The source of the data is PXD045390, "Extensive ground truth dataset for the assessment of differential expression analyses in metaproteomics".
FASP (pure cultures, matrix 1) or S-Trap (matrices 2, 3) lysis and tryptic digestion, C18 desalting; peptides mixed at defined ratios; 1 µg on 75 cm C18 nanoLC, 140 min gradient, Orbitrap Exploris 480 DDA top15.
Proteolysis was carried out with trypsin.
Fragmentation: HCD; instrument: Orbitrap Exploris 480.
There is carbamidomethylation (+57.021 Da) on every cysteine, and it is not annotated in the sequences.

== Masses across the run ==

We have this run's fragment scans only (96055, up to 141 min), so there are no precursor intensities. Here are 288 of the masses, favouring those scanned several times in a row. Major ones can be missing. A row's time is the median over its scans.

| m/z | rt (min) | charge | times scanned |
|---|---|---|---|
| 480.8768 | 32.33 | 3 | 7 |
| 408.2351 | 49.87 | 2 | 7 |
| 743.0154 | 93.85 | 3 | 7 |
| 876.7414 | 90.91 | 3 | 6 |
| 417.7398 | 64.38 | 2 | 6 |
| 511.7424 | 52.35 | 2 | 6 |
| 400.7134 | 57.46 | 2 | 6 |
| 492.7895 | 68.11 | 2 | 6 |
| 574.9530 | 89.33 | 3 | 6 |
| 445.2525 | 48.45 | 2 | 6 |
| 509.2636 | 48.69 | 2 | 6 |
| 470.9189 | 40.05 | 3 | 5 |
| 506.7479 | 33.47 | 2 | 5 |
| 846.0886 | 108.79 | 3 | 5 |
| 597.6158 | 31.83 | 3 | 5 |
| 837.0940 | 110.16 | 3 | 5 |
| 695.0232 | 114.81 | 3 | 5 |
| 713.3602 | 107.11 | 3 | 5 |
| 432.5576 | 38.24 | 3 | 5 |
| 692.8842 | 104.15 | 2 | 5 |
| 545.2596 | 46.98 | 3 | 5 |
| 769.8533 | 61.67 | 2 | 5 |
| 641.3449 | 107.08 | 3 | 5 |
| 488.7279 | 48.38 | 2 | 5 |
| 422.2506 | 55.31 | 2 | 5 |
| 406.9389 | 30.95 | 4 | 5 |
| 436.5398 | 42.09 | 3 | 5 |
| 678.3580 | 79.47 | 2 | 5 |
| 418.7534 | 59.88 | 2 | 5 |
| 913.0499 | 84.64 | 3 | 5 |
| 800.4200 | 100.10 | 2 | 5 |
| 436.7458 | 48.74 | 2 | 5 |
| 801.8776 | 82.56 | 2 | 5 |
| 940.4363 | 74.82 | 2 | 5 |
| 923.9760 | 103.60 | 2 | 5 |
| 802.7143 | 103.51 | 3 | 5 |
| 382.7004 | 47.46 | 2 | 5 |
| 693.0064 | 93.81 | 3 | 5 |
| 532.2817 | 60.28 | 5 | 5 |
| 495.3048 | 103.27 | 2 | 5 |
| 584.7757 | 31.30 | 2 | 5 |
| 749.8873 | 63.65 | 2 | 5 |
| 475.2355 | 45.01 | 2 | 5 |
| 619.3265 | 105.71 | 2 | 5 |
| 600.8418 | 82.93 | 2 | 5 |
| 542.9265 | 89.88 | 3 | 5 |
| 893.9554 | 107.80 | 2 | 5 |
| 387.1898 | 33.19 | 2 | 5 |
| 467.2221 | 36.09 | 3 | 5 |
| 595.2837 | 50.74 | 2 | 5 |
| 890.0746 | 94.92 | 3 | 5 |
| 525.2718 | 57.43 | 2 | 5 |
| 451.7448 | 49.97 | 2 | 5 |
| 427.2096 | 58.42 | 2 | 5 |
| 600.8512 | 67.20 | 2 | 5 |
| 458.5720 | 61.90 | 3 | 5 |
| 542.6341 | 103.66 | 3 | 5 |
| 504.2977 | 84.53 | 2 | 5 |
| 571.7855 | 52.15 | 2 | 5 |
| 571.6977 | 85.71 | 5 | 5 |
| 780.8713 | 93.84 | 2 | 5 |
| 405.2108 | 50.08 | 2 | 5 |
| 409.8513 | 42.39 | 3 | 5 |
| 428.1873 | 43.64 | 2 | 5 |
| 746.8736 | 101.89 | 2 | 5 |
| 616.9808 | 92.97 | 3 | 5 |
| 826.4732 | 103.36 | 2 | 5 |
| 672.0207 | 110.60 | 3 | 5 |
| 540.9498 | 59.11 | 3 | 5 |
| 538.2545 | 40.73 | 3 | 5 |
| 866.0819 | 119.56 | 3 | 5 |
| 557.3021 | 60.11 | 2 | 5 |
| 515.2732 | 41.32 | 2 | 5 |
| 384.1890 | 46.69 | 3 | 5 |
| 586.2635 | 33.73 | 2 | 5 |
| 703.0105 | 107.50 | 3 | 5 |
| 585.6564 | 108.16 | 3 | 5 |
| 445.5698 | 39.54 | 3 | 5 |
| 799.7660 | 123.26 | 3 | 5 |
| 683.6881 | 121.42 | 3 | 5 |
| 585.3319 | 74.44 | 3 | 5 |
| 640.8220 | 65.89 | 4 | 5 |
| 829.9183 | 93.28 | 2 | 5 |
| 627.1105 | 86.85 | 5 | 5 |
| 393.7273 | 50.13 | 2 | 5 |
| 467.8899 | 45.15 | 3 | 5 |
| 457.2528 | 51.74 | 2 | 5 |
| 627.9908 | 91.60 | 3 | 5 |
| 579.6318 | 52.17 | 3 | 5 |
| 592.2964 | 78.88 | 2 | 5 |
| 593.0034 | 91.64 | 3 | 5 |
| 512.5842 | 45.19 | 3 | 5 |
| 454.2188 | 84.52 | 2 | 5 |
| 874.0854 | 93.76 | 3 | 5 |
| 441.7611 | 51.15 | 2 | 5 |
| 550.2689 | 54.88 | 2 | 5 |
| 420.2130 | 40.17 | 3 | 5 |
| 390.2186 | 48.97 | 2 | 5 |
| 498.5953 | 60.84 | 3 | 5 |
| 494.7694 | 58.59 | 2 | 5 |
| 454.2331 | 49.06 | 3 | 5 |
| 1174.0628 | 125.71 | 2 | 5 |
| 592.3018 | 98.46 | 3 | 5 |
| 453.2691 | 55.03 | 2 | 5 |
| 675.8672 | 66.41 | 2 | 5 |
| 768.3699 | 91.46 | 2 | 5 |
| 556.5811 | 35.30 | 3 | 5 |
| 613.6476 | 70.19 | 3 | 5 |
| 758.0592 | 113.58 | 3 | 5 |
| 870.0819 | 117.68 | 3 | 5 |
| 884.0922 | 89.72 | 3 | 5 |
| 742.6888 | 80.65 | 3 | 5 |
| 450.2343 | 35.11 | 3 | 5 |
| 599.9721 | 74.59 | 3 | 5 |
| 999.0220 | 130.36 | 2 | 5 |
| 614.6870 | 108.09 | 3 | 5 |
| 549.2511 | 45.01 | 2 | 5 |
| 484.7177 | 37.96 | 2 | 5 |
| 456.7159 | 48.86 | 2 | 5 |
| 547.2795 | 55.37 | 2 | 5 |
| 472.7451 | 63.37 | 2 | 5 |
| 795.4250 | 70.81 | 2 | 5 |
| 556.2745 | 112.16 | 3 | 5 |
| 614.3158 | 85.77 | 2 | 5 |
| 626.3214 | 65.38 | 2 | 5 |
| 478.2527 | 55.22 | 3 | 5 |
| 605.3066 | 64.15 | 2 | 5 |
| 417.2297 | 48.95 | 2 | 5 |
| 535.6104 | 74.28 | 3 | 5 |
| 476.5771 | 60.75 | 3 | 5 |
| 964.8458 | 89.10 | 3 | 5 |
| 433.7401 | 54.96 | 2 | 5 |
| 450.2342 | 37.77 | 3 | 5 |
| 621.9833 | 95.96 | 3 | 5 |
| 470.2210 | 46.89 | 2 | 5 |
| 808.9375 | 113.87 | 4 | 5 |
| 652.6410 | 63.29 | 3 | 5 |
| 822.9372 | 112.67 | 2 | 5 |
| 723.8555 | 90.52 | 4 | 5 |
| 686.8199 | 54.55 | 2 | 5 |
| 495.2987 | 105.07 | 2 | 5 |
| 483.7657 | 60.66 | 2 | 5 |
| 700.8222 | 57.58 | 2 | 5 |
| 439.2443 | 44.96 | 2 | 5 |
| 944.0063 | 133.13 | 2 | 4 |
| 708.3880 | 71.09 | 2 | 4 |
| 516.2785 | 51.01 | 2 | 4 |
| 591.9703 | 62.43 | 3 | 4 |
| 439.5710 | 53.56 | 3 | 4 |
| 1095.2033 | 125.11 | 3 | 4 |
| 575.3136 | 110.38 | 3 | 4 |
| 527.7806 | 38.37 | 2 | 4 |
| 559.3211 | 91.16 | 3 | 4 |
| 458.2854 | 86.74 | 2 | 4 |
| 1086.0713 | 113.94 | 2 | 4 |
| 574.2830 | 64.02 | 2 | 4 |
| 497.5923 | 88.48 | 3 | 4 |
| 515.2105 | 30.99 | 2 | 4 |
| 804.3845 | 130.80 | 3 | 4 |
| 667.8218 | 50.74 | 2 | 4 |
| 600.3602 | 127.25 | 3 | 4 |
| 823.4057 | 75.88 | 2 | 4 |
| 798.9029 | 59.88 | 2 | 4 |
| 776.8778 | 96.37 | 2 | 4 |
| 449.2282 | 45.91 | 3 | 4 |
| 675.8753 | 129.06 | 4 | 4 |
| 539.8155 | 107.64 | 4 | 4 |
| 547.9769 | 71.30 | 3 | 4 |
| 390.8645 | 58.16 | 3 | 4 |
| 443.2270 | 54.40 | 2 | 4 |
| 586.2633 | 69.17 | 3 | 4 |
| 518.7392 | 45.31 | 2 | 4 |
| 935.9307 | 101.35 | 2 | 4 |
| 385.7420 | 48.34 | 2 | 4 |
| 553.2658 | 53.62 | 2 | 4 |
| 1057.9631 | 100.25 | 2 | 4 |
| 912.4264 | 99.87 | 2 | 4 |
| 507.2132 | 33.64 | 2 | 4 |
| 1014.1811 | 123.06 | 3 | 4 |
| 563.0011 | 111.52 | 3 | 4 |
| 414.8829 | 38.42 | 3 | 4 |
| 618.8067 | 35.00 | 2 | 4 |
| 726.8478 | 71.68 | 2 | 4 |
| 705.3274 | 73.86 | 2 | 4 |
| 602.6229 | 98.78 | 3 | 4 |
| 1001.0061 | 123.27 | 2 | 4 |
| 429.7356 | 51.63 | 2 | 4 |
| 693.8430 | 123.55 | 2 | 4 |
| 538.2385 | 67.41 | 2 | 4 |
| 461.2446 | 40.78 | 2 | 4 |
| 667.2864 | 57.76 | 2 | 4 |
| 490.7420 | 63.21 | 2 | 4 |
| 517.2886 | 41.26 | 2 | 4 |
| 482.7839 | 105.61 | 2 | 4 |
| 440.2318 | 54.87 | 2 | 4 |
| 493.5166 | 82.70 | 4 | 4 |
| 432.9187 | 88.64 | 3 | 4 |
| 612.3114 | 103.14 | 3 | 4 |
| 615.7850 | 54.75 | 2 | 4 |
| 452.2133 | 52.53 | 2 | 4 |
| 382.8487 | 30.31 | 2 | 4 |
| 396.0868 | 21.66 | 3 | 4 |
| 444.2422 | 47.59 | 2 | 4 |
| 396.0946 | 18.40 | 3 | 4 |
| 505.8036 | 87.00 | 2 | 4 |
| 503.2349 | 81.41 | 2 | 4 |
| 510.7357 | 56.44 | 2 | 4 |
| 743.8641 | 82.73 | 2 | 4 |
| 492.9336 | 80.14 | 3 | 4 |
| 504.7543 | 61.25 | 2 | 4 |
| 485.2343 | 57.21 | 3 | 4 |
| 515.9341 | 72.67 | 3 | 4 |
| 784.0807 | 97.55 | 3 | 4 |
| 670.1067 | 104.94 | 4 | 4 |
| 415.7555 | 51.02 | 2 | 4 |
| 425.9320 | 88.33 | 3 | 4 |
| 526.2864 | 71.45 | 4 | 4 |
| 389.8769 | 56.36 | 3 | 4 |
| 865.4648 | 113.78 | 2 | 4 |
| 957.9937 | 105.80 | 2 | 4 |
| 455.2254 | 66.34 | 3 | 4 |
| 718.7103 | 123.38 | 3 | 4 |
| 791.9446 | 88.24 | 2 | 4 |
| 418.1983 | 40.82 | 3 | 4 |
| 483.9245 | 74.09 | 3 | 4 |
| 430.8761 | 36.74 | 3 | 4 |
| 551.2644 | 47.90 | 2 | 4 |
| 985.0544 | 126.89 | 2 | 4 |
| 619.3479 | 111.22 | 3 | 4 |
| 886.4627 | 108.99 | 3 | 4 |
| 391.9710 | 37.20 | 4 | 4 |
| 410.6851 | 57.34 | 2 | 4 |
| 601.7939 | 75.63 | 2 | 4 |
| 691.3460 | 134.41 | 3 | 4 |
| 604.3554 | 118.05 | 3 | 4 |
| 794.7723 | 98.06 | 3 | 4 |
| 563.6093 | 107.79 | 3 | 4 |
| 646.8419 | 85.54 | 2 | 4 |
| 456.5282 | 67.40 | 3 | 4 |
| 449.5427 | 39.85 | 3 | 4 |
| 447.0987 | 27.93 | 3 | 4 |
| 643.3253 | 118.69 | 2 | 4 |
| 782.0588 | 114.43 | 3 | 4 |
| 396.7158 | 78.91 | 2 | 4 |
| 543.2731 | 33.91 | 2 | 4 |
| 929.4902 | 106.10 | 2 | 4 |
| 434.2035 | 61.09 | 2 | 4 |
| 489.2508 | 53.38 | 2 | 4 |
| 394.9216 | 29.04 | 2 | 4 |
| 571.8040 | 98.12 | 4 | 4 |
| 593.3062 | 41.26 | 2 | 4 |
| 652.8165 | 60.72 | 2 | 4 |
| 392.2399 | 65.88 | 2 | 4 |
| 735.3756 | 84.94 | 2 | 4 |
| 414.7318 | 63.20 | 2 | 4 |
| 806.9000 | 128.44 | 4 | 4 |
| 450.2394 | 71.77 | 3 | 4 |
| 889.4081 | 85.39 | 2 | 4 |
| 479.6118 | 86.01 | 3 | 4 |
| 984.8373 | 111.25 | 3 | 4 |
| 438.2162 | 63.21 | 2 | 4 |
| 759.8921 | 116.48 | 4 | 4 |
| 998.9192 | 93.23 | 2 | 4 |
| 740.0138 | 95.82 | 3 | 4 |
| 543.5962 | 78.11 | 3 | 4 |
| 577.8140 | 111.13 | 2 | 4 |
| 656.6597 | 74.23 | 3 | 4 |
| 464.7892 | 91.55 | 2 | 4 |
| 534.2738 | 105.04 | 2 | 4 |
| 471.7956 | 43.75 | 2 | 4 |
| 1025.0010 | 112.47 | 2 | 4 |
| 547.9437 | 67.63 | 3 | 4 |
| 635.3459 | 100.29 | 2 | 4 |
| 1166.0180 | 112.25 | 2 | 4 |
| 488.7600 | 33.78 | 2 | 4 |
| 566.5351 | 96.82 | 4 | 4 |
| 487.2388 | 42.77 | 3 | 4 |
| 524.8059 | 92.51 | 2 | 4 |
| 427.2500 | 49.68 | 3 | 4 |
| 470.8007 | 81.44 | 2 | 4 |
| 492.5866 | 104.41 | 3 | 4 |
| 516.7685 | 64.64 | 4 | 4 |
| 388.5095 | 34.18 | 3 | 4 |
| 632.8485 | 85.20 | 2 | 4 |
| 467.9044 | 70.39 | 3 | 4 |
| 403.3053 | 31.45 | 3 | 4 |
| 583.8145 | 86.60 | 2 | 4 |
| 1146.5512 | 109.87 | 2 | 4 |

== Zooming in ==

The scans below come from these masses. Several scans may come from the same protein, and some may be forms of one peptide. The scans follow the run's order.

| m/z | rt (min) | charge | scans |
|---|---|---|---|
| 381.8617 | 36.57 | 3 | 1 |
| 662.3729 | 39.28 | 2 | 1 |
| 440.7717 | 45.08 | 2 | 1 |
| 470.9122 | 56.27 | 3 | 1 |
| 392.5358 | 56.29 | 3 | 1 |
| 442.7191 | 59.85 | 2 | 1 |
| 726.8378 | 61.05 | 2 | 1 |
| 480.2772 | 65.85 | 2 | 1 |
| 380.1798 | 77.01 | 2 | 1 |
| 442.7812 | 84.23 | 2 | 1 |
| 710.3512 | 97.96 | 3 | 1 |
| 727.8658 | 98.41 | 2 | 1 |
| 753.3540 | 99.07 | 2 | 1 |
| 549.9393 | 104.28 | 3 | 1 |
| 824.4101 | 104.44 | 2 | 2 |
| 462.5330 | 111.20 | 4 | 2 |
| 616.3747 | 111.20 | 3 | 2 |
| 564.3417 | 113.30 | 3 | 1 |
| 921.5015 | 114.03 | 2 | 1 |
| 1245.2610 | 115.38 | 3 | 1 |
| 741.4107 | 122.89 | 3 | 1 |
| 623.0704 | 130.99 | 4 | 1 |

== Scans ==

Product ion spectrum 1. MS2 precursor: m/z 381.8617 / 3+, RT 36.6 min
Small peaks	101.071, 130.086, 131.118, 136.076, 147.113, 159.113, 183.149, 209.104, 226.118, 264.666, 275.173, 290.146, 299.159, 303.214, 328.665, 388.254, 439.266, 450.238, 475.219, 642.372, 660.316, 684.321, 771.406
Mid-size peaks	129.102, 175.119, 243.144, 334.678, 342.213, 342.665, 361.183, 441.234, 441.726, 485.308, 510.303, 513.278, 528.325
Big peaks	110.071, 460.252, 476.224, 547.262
Matched peaks: 110.07 (immonium H), 460.25 (y4), 476.22 (b4), 547.26 (b5), 361.18 (y3), 175.12 (y1), 334.68 (y6^2), 342.67 (b6^2), 299.16 (y5^2), 209.10 (int(AH)), 684.32 (b6)
Likeliest peptide: RGFDAHVGER
Probability correct: 99%
Another precursor seems to contribute: NKVPALQENPQKR (4+), giving 243.14 (b2), 303.21 (y2), 342.21 (b3), 439.27 (b4), 510.30 (b5), 528.33 (y4), 642.37 (y5), 771.41 (y6)

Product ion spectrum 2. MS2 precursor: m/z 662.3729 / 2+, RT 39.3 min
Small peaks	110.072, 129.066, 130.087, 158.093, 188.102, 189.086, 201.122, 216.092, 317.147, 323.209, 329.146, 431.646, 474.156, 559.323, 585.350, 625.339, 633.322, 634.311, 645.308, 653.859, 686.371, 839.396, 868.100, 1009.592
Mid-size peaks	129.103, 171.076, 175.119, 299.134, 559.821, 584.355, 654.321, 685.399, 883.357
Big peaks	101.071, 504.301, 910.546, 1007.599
Matched peaks: 504.30 (y9^2), 1007.60 (y9), 101.07 (immonium Q), 910.55 (y8), 584.36 (y5), 171.08 (b2-H2O), 299.13 (b3-H2O), 685.40 (y6), 559.82 (y10-NH3^2), 175.12 (y1), 323.21 (int(PPK)), 653.86 (precursor-NH3^2), 317.15 (b3), 189.09 (b2), 559.32 (y10-H2O^2), 158.09 (y1-NH3)
Likeliest peptide: STQPPKTPIAQR
Probability correct: 99%

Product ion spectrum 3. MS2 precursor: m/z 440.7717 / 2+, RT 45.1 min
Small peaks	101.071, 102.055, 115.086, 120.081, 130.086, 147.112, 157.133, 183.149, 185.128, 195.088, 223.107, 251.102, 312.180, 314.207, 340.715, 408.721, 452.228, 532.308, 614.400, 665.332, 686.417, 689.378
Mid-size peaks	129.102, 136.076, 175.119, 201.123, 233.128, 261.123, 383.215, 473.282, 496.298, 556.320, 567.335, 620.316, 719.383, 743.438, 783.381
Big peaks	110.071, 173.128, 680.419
Matched peaks: 173.13 (a2), 680.42 (y6), 110.07 (immonium H), 201.12 (b2), 567.34 (y5), 496.30 (y4), 175.12 (y1), 383.22 (y3), 314.21 (b3), 340.72 (y6^2), 157.13 (int(LA-CO)), 185.13 (int(LA)), 312.18 (y2)
Likeliest peptide: TVLAIAHR
Probability correct: 65%
Alternative assignments: TVIAIAHR - 30%

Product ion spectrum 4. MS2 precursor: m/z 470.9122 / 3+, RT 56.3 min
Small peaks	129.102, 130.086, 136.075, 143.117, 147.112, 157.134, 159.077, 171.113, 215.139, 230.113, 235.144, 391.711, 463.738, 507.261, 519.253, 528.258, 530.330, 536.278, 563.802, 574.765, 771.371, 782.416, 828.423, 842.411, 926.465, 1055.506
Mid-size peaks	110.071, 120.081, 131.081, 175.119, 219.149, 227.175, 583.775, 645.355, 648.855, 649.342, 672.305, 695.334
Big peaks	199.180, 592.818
Matched peaks: 199.18 (a2), 583.78 (y10-H2O^2), 175.12 (y1), 110.07 (immonium H), 227.18 (b2), 645.36 (y5), 463.74 (y8^2), 926.47 (y8), 519.25 (y9-H2O^2), 528.26 (y9^2), 782.42 (y6), 391.71 (y6^2), 1055.51 (y9), 530.33 (y4)
Likeliest peptide: IIEEGSHDELLR
Probability correct: 99%
Another precursor seems to contribute: SAALLNAVSGTHDR (3+), giving 159.08 (b2), 230.11 (b3), 672.31 (y6), 771.37 (y7), 842.41 (y8)

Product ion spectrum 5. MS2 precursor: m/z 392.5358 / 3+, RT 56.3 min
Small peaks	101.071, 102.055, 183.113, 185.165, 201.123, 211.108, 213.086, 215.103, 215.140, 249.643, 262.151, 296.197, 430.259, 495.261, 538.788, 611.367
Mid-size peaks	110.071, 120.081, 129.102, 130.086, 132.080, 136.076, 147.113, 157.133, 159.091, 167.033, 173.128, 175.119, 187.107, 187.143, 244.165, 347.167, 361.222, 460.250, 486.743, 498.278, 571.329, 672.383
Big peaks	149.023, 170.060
Matched peaks: 159.09 (immonium W), 110.07 (immonium H), 175.12 (y1), 136.08 (immonium Y), 498.28 (y4), 361.22 (y3), 486.74 (y8-NH3^2), 249.64 (y4^2), 262.15 (y2), 611.37 (y5), 101.07 (immonium Q), 495.26 (y8^2)
Likeliest peptide: WQSYLHVSR
Probability correct: 99%

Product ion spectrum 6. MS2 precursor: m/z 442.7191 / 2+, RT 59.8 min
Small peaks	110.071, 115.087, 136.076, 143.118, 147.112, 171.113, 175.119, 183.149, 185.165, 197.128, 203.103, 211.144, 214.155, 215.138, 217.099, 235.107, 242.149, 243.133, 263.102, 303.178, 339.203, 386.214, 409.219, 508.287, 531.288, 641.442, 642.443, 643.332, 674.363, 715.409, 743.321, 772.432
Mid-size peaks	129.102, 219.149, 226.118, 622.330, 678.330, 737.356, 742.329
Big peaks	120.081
Matched peaks: 120.08 (immonium F), 622.33 (y5), 737.36 (y6), 409.22 (y3), 235.11 (a2), 175.12 (y1), 263.10 (b2), 508.29 (y4)
Likeliest peptide: FDNVSFR
Probability correct: 99%

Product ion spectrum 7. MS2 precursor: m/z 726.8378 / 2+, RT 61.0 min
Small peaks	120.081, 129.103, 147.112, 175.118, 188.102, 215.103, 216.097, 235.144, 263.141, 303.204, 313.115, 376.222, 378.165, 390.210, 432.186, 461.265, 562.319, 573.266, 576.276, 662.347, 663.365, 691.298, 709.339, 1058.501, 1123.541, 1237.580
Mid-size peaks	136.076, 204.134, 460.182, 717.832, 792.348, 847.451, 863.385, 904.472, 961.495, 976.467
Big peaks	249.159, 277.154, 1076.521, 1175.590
Matched peaks: 863.39 (y9), 792.35 (y8), 717.83 (precursor-H2O^2), 976.47 (y10), 460.18 (b5-NH3), 1237.58 (y13), 691.30 (y7), 390.21 (y4), 120.08 (immonium F), 576.28 (y6), 313.12 (b4-NH3), 216.10 (b2), 573.27 (b6-NH3), 175.12 (y1), 188.10 (a2), 1123.54 (y11)
Likeliest peptide: QSGGFLATDADAGSR
Probability correct: 99%
Another precursor seems to contribute: LYVDGGPSTTGTVGK (2+), giving 147.11 (y1), 204.13 (y2), 277.15 (b2), 303.20 (y3), 376.22 (b3), 562.32 (y6), 663.37 (y7), 847.45 (y9), 904.47 (y10), 961.50 (y11), 1076.52 (y12), 1175.59 (y13)

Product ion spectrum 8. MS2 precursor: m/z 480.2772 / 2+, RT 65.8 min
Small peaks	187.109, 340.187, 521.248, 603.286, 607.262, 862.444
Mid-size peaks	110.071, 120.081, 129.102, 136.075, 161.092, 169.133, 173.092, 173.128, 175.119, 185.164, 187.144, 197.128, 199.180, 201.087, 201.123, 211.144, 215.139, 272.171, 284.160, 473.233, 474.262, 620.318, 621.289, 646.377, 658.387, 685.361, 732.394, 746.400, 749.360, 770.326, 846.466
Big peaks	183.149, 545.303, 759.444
Matched peaks: 545.30 (y5), 175.12 (y1), 474.26 (y4), 658.39 (y6), 846.47 (y8), 284.16 (b3-H2O), 173.13 (a2), 201.12 (b2)
Likeliest peptide: LSTIAALDR
Probability correct: 99%

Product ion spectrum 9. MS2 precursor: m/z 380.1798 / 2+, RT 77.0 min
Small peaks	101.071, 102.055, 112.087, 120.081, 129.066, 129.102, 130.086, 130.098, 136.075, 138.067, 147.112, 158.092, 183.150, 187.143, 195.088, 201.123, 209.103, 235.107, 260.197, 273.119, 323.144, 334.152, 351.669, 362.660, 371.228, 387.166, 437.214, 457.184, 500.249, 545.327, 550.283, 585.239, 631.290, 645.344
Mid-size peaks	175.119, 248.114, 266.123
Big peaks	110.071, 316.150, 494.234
Matched peaks: 494.23 (y4), 110.07 (immonium H), 175.12 (y1), 248.11 (b3-H2O), 266.12 (b3), 120.08 (immonium F), 101.07 (int(GA-CO)), 129.07 (int(GA)), 195.09 (b2), 112.09 (immonium R-NH3), 158.09 (y1-NH3), 585.24 (b6)
Likeliest peptide: HGADFGR
Probability correct: 35%
Alternative assignments: anything else - 65%

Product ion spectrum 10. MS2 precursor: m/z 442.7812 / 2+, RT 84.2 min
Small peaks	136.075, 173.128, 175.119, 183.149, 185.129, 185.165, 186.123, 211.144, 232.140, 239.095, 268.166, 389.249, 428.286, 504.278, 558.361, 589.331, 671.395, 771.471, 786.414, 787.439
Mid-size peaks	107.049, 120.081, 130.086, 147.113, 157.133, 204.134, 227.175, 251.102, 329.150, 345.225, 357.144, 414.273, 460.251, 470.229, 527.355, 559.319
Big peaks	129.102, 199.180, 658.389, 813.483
Matched peaks: 658.39 (y6), 199.18 (a2), 227.18 (b2), 559.32 (y5), 460.25 (y4), 345.23 (y3), 175.12 (y1), 771.47 (y7), 232.14 (y2)
Likeliest peptide: LIVVDLGR
Probability correct: 99%

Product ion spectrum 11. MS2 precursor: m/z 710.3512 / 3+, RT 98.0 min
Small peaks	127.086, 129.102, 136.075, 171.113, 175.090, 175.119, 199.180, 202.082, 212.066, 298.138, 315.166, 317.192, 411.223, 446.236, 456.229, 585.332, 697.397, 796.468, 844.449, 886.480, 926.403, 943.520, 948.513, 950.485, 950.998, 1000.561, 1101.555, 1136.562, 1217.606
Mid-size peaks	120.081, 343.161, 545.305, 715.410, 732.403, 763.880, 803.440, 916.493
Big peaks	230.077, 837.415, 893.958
Matched peaks: 230.08 (b2), 893.96 (y17^2), 837.42 (y16^2), 343.16 (b3), 763.88 (y15^2), 715.41 (y7), 120.08 (immonium F), 545.31 (y5), 315.17 (a3), 446.24 (y4), 175.12 (y1), 844.45 (y8), 1101.56 (y11), 317.19 (y3), 171.11 (int(GL)), 697.40 (y7-H2O), 212.07 (b2-H2O), 202.08 (a2)
Likeliest peptide: DNILFGRPDAGEEGLVEAAR
Probability correct: 90%

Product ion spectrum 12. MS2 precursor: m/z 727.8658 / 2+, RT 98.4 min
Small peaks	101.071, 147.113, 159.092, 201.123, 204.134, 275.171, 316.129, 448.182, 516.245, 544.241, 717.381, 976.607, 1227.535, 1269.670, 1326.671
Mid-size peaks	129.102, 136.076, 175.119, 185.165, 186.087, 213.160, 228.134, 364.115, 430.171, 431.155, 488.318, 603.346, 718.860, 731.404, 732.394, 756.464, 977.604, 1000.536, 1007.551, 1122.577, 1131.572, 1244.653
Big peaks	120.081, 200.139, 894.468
Matched peaks: 894.47 (y7), 120.08 (immonium F), 431.16 (b4-NH3), 731.40 (y6), 718.86 (precursor-H2O^2), 213.16 (int(VL)), 1122.58 (y9), 185.17 (int(VL-CO)), 1007.55 (y8), 136.08 (immonium Y), 603.35 (y5), 175.12 (y1), 430.17 (b4-H2O), 186.09 (b2), 488.32 (y4), 101.07 (a1), 316.13 (b3-NH3), 1326.67 (y11), 201.12 (int(TV)), 448.18 (b4), 544.24 (b5-NH3)
Likeliest peptide: QGFDIYQDTVLR
Probability correct: 99%

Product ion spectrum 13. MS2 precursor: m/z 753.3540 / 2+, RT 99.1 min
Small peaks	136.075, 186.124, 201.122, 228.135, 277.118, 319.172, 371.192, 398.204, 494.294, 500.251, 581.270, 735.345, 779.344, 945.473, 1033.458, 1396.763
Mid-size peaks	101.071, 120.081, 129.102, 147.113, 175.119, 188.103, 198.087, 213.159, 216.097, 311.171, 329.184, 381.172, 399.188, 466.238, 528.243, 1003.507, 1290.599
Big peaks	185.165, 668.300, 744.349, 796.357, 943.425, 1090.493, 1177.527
Matched peaks: 943.43 (y8), 1177.53 (y10), 796.36 (y7), 744.35 (precursor-H2O^2), 1090.49 (y9), 668.30 (y6), 120.08 (immonium F), 216.10 (b2), 1290.60 (y11), 311.17 (b3-H2O), 101.07 (a1), 466.24 (y4), 198.09 (b2-H2O), 329.18 (b3), 399.19 (b4-NH3), 175.12 (y1), 188.10 (a2), 398.20 (b4-H2O), 581.27 (y5), 201.12 (int(SL)), 319.17 (y3)
Likeliest peptide: QSLSFFQSDFSGR
Probability correct: 99%

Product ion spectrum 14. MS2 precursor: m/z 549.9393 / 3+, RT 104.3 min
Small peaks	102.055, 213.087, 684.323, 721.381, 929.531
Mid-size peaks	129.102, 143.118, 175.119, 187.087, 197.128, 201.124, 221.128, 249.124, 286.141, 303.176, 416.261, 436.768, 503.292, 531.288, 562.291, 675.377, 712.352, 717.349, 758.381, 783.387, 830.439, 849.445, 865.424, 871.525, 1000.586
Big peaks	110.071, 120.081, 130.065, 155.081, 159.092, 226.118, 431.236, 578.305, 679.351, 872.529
Matched peaks: 159.09 (immonium W), 679.35 (y6), 120.08 (immonium F), 578.31 (y5), 431.24 (y4), 221.13 (int(TF-CO)), 175.12 (y1), 783.39 (b8), 303.18 (y3), 712.35 (b7), 717.35 (y13-H2O^2), 865.42 (y7), 201.12 (int(LS)), 197.13 (b2), 249.12 (int(TF)), 213.09 (int(PD)), 102.06 (immonium E)
Likeliest peptide: VPDLSAEAWTFQGAR
Probability correct: 99%

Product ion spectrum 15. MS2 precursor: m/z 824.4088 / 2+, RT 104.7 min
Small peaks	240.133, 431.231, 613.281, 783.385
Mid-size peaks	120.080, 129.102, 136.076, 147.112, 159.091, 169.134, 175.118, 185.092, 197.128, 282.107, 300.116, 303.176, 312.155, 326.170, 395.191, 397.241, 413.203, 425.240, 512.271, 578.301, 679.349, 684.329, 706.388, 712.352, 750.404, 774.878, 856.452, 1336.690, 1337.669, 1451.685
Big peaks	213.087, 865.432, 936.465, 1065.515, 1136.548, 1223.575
Same neutral mass as scan 14, at another charge and at about the same time. Shared peaks include that scan's b7, b8, y1, y3, y4, y5, y6 and y7.
Matched peaks: 1223.58 (y11), 865.43 (y7), 1065.52 (y9), 936.47 (y8), 1136.55 (y10), 213.09 (int(PD)), 679.35 (y6), 312.16 (b3), 1451.69 (y13), 326.17 (int(PDL)), 774.88 (y14^2), 169.13 (a2), 1336.69 (y12), 425.24 (b4), 197.13 (b2), 397.24 (a4), 578.30 (y5), 120.08 (immonium F), 512.27 (b5), 175.12 (y1), 303.18 (y3), 712.35 (b7), 413.20 (int(PDLS)), 159.09 (immonium W), 185.09 (int(PD-CO)), 613.28 (int(PDLSAE)), 783.39 (b8), 431.23 (y4)
Likeliest peptide: VPDLSAEAWTFQGAR
Probability correct: 99%

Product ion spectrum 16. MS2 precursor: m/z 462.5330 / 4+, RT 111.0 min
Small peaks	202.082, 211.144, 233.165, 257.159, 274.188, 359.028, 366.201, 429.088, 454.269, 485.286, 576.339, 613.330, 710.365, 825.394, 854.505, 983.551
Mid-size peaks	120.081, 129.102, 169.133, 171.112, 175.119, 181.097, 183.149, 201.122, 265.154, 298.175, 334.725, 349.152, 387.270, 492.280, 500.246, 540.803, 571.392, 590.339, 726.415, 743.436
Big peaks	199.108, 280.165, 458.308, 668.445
Matched peaks: 458.31 (y4), 668.45 (y6), 571.39 (y5), 726.42 (b6), 183.15 (int(PL-CO)), 590.34 (b10^2), 334.73 (y6^2), 387.27 (y3), 540.80 (b9^2), 175.12 (y1), 492.28 (b8^2), 500.25 (b4), 211.14 (int(PL)), 274.19 (y2), 983.55 (b8), 854.51 (b7), 454.27 (int(KEPV)), 613.33 (b5), 257.16 (y2-NH3)
Likeliest peptide: RLDDILKEPVPLALVR
Probability correct: 99%

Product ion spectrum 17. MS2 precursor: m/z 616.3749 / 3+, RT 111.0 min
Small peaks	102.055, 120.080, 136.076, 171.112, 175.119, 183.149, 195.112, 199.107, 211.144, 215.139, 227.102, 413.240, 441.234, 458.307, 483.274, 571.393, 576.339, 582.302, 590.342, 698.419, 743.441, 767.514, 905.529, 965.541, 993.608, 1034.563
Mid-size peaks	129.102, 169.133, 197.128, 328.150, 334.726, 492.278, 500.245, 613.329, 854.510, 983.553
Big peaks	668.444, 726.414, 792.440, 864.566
The same neutral mass as scan 16, at another charge and at about the same time. Shared peaks include scan 16's b8, b8^2, b10^2, y1, y4, y5, y6 and y6^2.
Matched peaks: 668.44 (y6), 864.57 (y8), 726.41 (b6), 492.28 (b8^2), 854.51 (b7), 983.55 (b8), 169.13 (int(PV-CO)), 334.73 (y6^2), 613.33 (b5), 197.13 (int(PV)), 500.25 (b4), 993.61 (y9), 102.06 (immonium E), 175.12 (y1), 483.27 (b8-H2O^2), 458.31 (y4), 590.34 (b10^2), 227.10 (int(EP)), 698.42 (a6), 767.51 (y7), 183.15 (int(PL-CO)), 965.54 (b8-H2O), 211.14 (int(PL)), 571.39 (y5)
Likeliest peptide: RLDDILKEPVPLALVR
Probability correct: 99%
Another precursor seems to contribute: TPEIPLPFYR (2+), giving 199.11 (b2), 328.15 (b3), 441.23 (b4), 582.30 (y4), 792.44 (y6), 905.53 (y7), 1034.56 (y8)

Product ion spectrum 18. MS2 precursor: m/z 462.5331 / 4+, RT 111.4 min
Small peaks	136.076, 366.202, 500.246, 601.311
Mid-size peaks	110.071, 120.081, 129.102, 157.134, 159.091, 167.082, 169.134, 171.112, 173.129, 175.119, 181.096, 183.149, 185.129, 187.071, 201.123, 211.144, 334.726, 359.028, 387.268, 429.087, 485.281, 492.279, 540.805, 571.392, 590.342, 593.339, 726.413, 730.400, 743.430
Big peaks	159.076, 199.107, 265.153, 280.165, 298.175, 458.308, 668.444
The same precursor as scan 16 and at about the same time. Shared peaks include that scan's b9^2, b10^2, y1, y3, y4, y5, y6 and y6^2.
Matched peaks: 458.31 (y4), 668.44 (y6), 726.41 (b6), 571.39 (y5), 590.34 (b10^2), 334.73 (y6^2), 492.28 (b8^2), 175.12 (y1), 387.27 (y3), 540.81 (b9^2), 500.25 (b4)
Likeliest peptide: RLDDILKEPVPLALVR
Probability correct: 99%

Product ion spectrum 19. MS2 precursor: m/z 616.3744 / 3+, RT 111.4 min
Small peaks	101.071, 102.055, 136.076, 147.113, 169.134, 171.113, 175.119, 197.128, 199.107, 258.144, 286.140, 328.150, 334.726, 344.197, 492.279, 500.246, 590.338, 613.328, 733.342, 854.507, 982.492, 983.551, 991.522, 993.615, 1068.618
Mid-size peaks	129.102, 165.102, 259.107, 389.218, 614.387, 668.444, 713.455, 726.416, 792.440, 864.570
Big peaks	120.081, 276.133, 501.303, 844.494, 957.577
The same precursor as scan 17 and at about the same time. Shared peaks include scan 17's b8, b8^2, b10^2, y1, y6, y6^2, y8 and y9.
Matched peaks: 668.44 (y6), 726.42 (b6), 864.57 (y8), 983.55 (b8), 492.28 (b8^2), 854.51 (b7), 102.06 (immonium E), 613.33 (b5), 500.25 (b4), 175.12 (y1), 590.34 (b10^2), 334.73 (y6^2), 993.62 (y9)
Likeliest peptide: RLDDILKEPVPLALVR
Probability correct: 90%
Another precursor seems to contribute: FQLMVLPGVTK (2+), giving 147.11 (y1), 276.13 (b2), 389.22 (b3), 501.30 (y5), 614.39 (y6), 713.46 (y7), 844.49 (y8), 957.58 (y9)

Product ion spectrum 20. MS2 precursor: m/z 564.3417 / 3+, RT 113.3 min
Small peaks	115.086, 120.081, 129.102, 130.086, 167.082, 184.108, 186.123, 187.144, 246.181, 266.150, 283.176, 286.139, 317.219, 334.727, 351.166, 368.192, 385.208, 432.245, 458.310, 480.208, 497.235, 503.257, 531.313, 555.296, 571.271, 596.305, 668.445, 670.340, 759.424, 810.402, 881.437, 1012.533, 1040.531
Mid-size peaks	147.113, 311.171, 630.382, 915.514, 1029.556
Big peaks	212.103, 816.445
Compared with scan 17, this peptide measures about 156.10 Da lighter. Recurring here: scan 17's y4, y6 and y6^2.
Matched peaks: 668.45 (y6), 334.73 (y6^2), 458.31 (y4)
Likeliest peptide: LDDILKEPVPLALVR
Probability correct: 60%
Alternative assignments: anything else - 40%

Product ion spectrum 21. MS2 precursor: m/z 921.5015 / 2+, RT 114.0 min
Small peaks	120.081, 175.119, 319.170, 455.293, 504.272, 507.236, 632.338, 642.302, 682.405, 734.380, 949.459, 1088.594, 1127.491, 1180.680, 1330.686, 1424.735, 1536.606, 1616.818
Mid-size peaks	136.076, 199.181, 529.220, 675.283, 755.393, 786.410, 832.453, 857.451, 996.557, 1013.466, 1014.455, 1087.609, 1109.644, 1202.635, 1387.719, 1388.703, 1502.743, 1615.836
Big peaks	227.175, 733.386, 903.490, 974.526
Matched peaks: 974.53 (y9), 227.18 (b2), 903.49 (y8), 733.39 (y6), 1502.74 (y14), 1202.64 (y11), 199.18 (a2), 1087.61 (y10), 832.45 (y7), 1387.72 (y13), 755.39 (b7), 1615.84 (y15), 1330.69 (y12), 175.12 (y1), 632.34 (y5), 504.27 (y4)
Likeliest peptide: ILIDGQDIAAVTQESLR
Probability correct: 99%

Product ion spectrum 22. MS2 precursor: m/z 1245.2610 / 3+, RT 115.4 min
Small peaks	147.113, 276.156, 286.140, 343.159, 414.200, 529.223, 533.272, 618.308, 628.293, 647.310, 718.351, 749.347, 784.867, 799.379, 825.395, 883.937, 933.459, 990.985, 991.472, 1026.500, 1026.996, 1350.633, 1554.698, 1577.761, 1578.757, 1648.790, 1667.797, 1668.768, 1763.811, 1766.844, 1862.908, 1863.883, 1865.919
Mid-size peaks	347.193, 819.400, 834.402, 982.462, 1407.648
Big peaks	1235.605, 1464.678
Matched peaks: no assignments
Likeliest peptide: none found

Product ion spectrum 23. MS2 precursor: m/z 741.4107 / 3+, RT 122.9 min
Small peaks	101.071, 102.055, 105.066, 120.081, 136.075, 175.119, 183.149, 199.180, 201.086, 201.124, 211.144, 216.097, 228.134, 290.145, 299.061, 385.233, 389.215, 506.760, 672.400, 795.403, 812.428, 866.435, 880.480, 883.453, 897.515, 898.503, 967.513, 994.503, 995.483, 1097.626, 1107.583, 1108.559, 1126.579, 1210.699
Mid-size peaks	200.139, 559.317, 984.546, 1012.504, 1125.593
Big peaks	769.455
Matched peaks: 769.46 (y7), 984.55 (y9), 1012.50 (b10), 1125.59 (b11), 559.32 (y5), 200.14 (a2), 897.52 (y8), 228.13 (b2), 385.23 (y7^2), 175.12 (y1), 1097.63 (y10), 1108.56 (b11-NH3), 995.48 (b10-NH3), 216.10 (int(SQ)), 102.06 (immonium E), 672.40 (y6), 101.07 (immonium Q), 967.51 (y9-NH3), 183.15 (int(PL-CO)), 389.22 (y3), 1107.58 (b11-H2O), 880.48 (y8-NH3), 812.43 (b8), 994.50 (b10-H2O), 883.45 (b9), 866.44 (b9-NH3), 211.14 (int(PL)), 795.40 (b8-NH3), 201.09 (int(AE)), 290.15 (y2), 1210.70 (y11), 201.12 (int(IS))
Likeliest peptide: NLGTIQNAAELISQPLGLVDR
Probability correct: 99%

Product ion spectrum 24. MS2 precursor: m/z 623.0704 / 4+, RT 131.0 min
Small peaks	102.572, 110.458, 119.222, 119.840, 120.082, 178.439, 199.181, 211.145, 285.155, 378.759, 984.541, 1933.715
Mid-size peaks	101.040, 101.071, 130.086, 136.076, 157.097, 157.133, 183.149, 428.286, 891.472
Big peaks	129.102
Matched peaks: no assignments
Likeliest peptide: none found

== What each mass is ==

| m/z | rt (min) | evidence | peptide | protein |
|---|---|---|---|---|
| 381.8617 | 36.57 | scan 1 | RGFDAHVGER | ATP-binding component of ABC transporter (Q1MDK1) |
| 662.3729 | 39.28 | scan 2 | STQPPKTPIAQR | Anti-sigma factor (Q1MDH9) |
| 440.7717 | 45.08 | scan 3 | TVLAIAHR (I or L uncertain) | ATP-binding component of ABC transporter (Q1MDK1) |
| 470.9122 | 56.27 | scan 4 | IIEEGSHDELLR | ATP-binding component of ABC transporter (Q1MDK1) |
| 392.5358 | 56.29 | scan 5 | WQSYLHVSR | ATP-binding component of ABC transporter (Q1MDK1) |
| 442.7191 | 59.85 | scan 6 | FDNVSFR | ATP-binding component of ABC transporter (Q1MDK1) |
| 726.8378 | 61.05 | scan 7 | QSGGFLATDADAGSR | ATP-binding component of ABC transporter (Q1MDK1) |
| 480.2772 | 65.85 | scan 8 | LSTIAALDR | ATP-binding component of ABC transporter (Q1MDK1) |
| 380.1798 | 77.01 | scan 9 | HGADFGR (only a guess) | Anti-sigma factor (Q1MDH9), if the peptide is right |
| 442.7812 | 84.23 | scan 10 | LIVVDLGR | ATP-binding component of ABC transporter (Q1MDK1) |
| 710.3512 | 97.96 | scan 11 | DNILFGRPDAGEEGLVEAAR | ATP-binding component of ABC transporter (Q1MDK1) |
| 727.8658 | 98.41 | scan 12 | QGFDIYQDTVLR | ATP-binding component of ABC transporter (Q1MDK1) |
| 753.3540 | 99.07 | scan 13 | QSLSFFQSDFSGR | ATP-binding component of ABC transporter (Q1MDK1) |
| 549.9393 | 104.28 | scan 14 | VPDLSAEAWTFQGAR | Anti-sigma factor (Q1MDH9) |
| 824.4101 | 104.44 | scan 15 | VPDLSAEAWTFQGAR | Anti-sigma factor (Q1MDH9) |
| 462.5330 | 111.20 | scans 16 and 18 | RLDDILKEPVPLALVR | Anti-sigma factor (Q1MDH9) |
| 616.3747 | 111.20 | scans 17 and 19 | RLDDILKEPVPLALVR | Anti-sigma factor (Q1MDH9) |
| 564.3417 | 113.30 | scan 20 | LDDILKEPVPLALVR (uncertain) | Anti-sigma factor (Q1MDH9), if the peptide is right |
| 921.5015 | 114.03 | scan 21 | ILIDGQDIAAVTQESLR | ATP-binding component of ABC transporter (Q1MDK1) |
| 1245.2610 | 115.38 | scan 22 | unlabelled | - |
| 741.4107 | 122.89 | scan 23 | NLGTIQNAAELISQPLGLVDR | ATP-binding component of ABC transporter (Q1MDK1) |
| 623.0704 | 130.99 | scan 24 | unlabelled | - |

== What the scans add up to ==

- Scans 1, 3, 4, 5, 6, 7, 8, 10, 11, 12, 13, 21 and 23: 13 peptides of ATP-binding component of ABC transporter (RL3488, Q1MDK1, Rhizobium johnstonii). These scans cover residues 128-149, 258-269, 337-357, 372-378, 428-444, 463-482, 500-509, 563-599 and 611-625 of its 637 residues.
- Scans 2, 14, 15, 16, 17, 18 and 19: 3 peptides of Anti-sigma factor (RL3510, Q1MDH9, Rhizobium johnstonii). These scans cover residues 56-71, 75-86 and 187-201 of its 281 residues. Scans 9 and 20 may belong here too.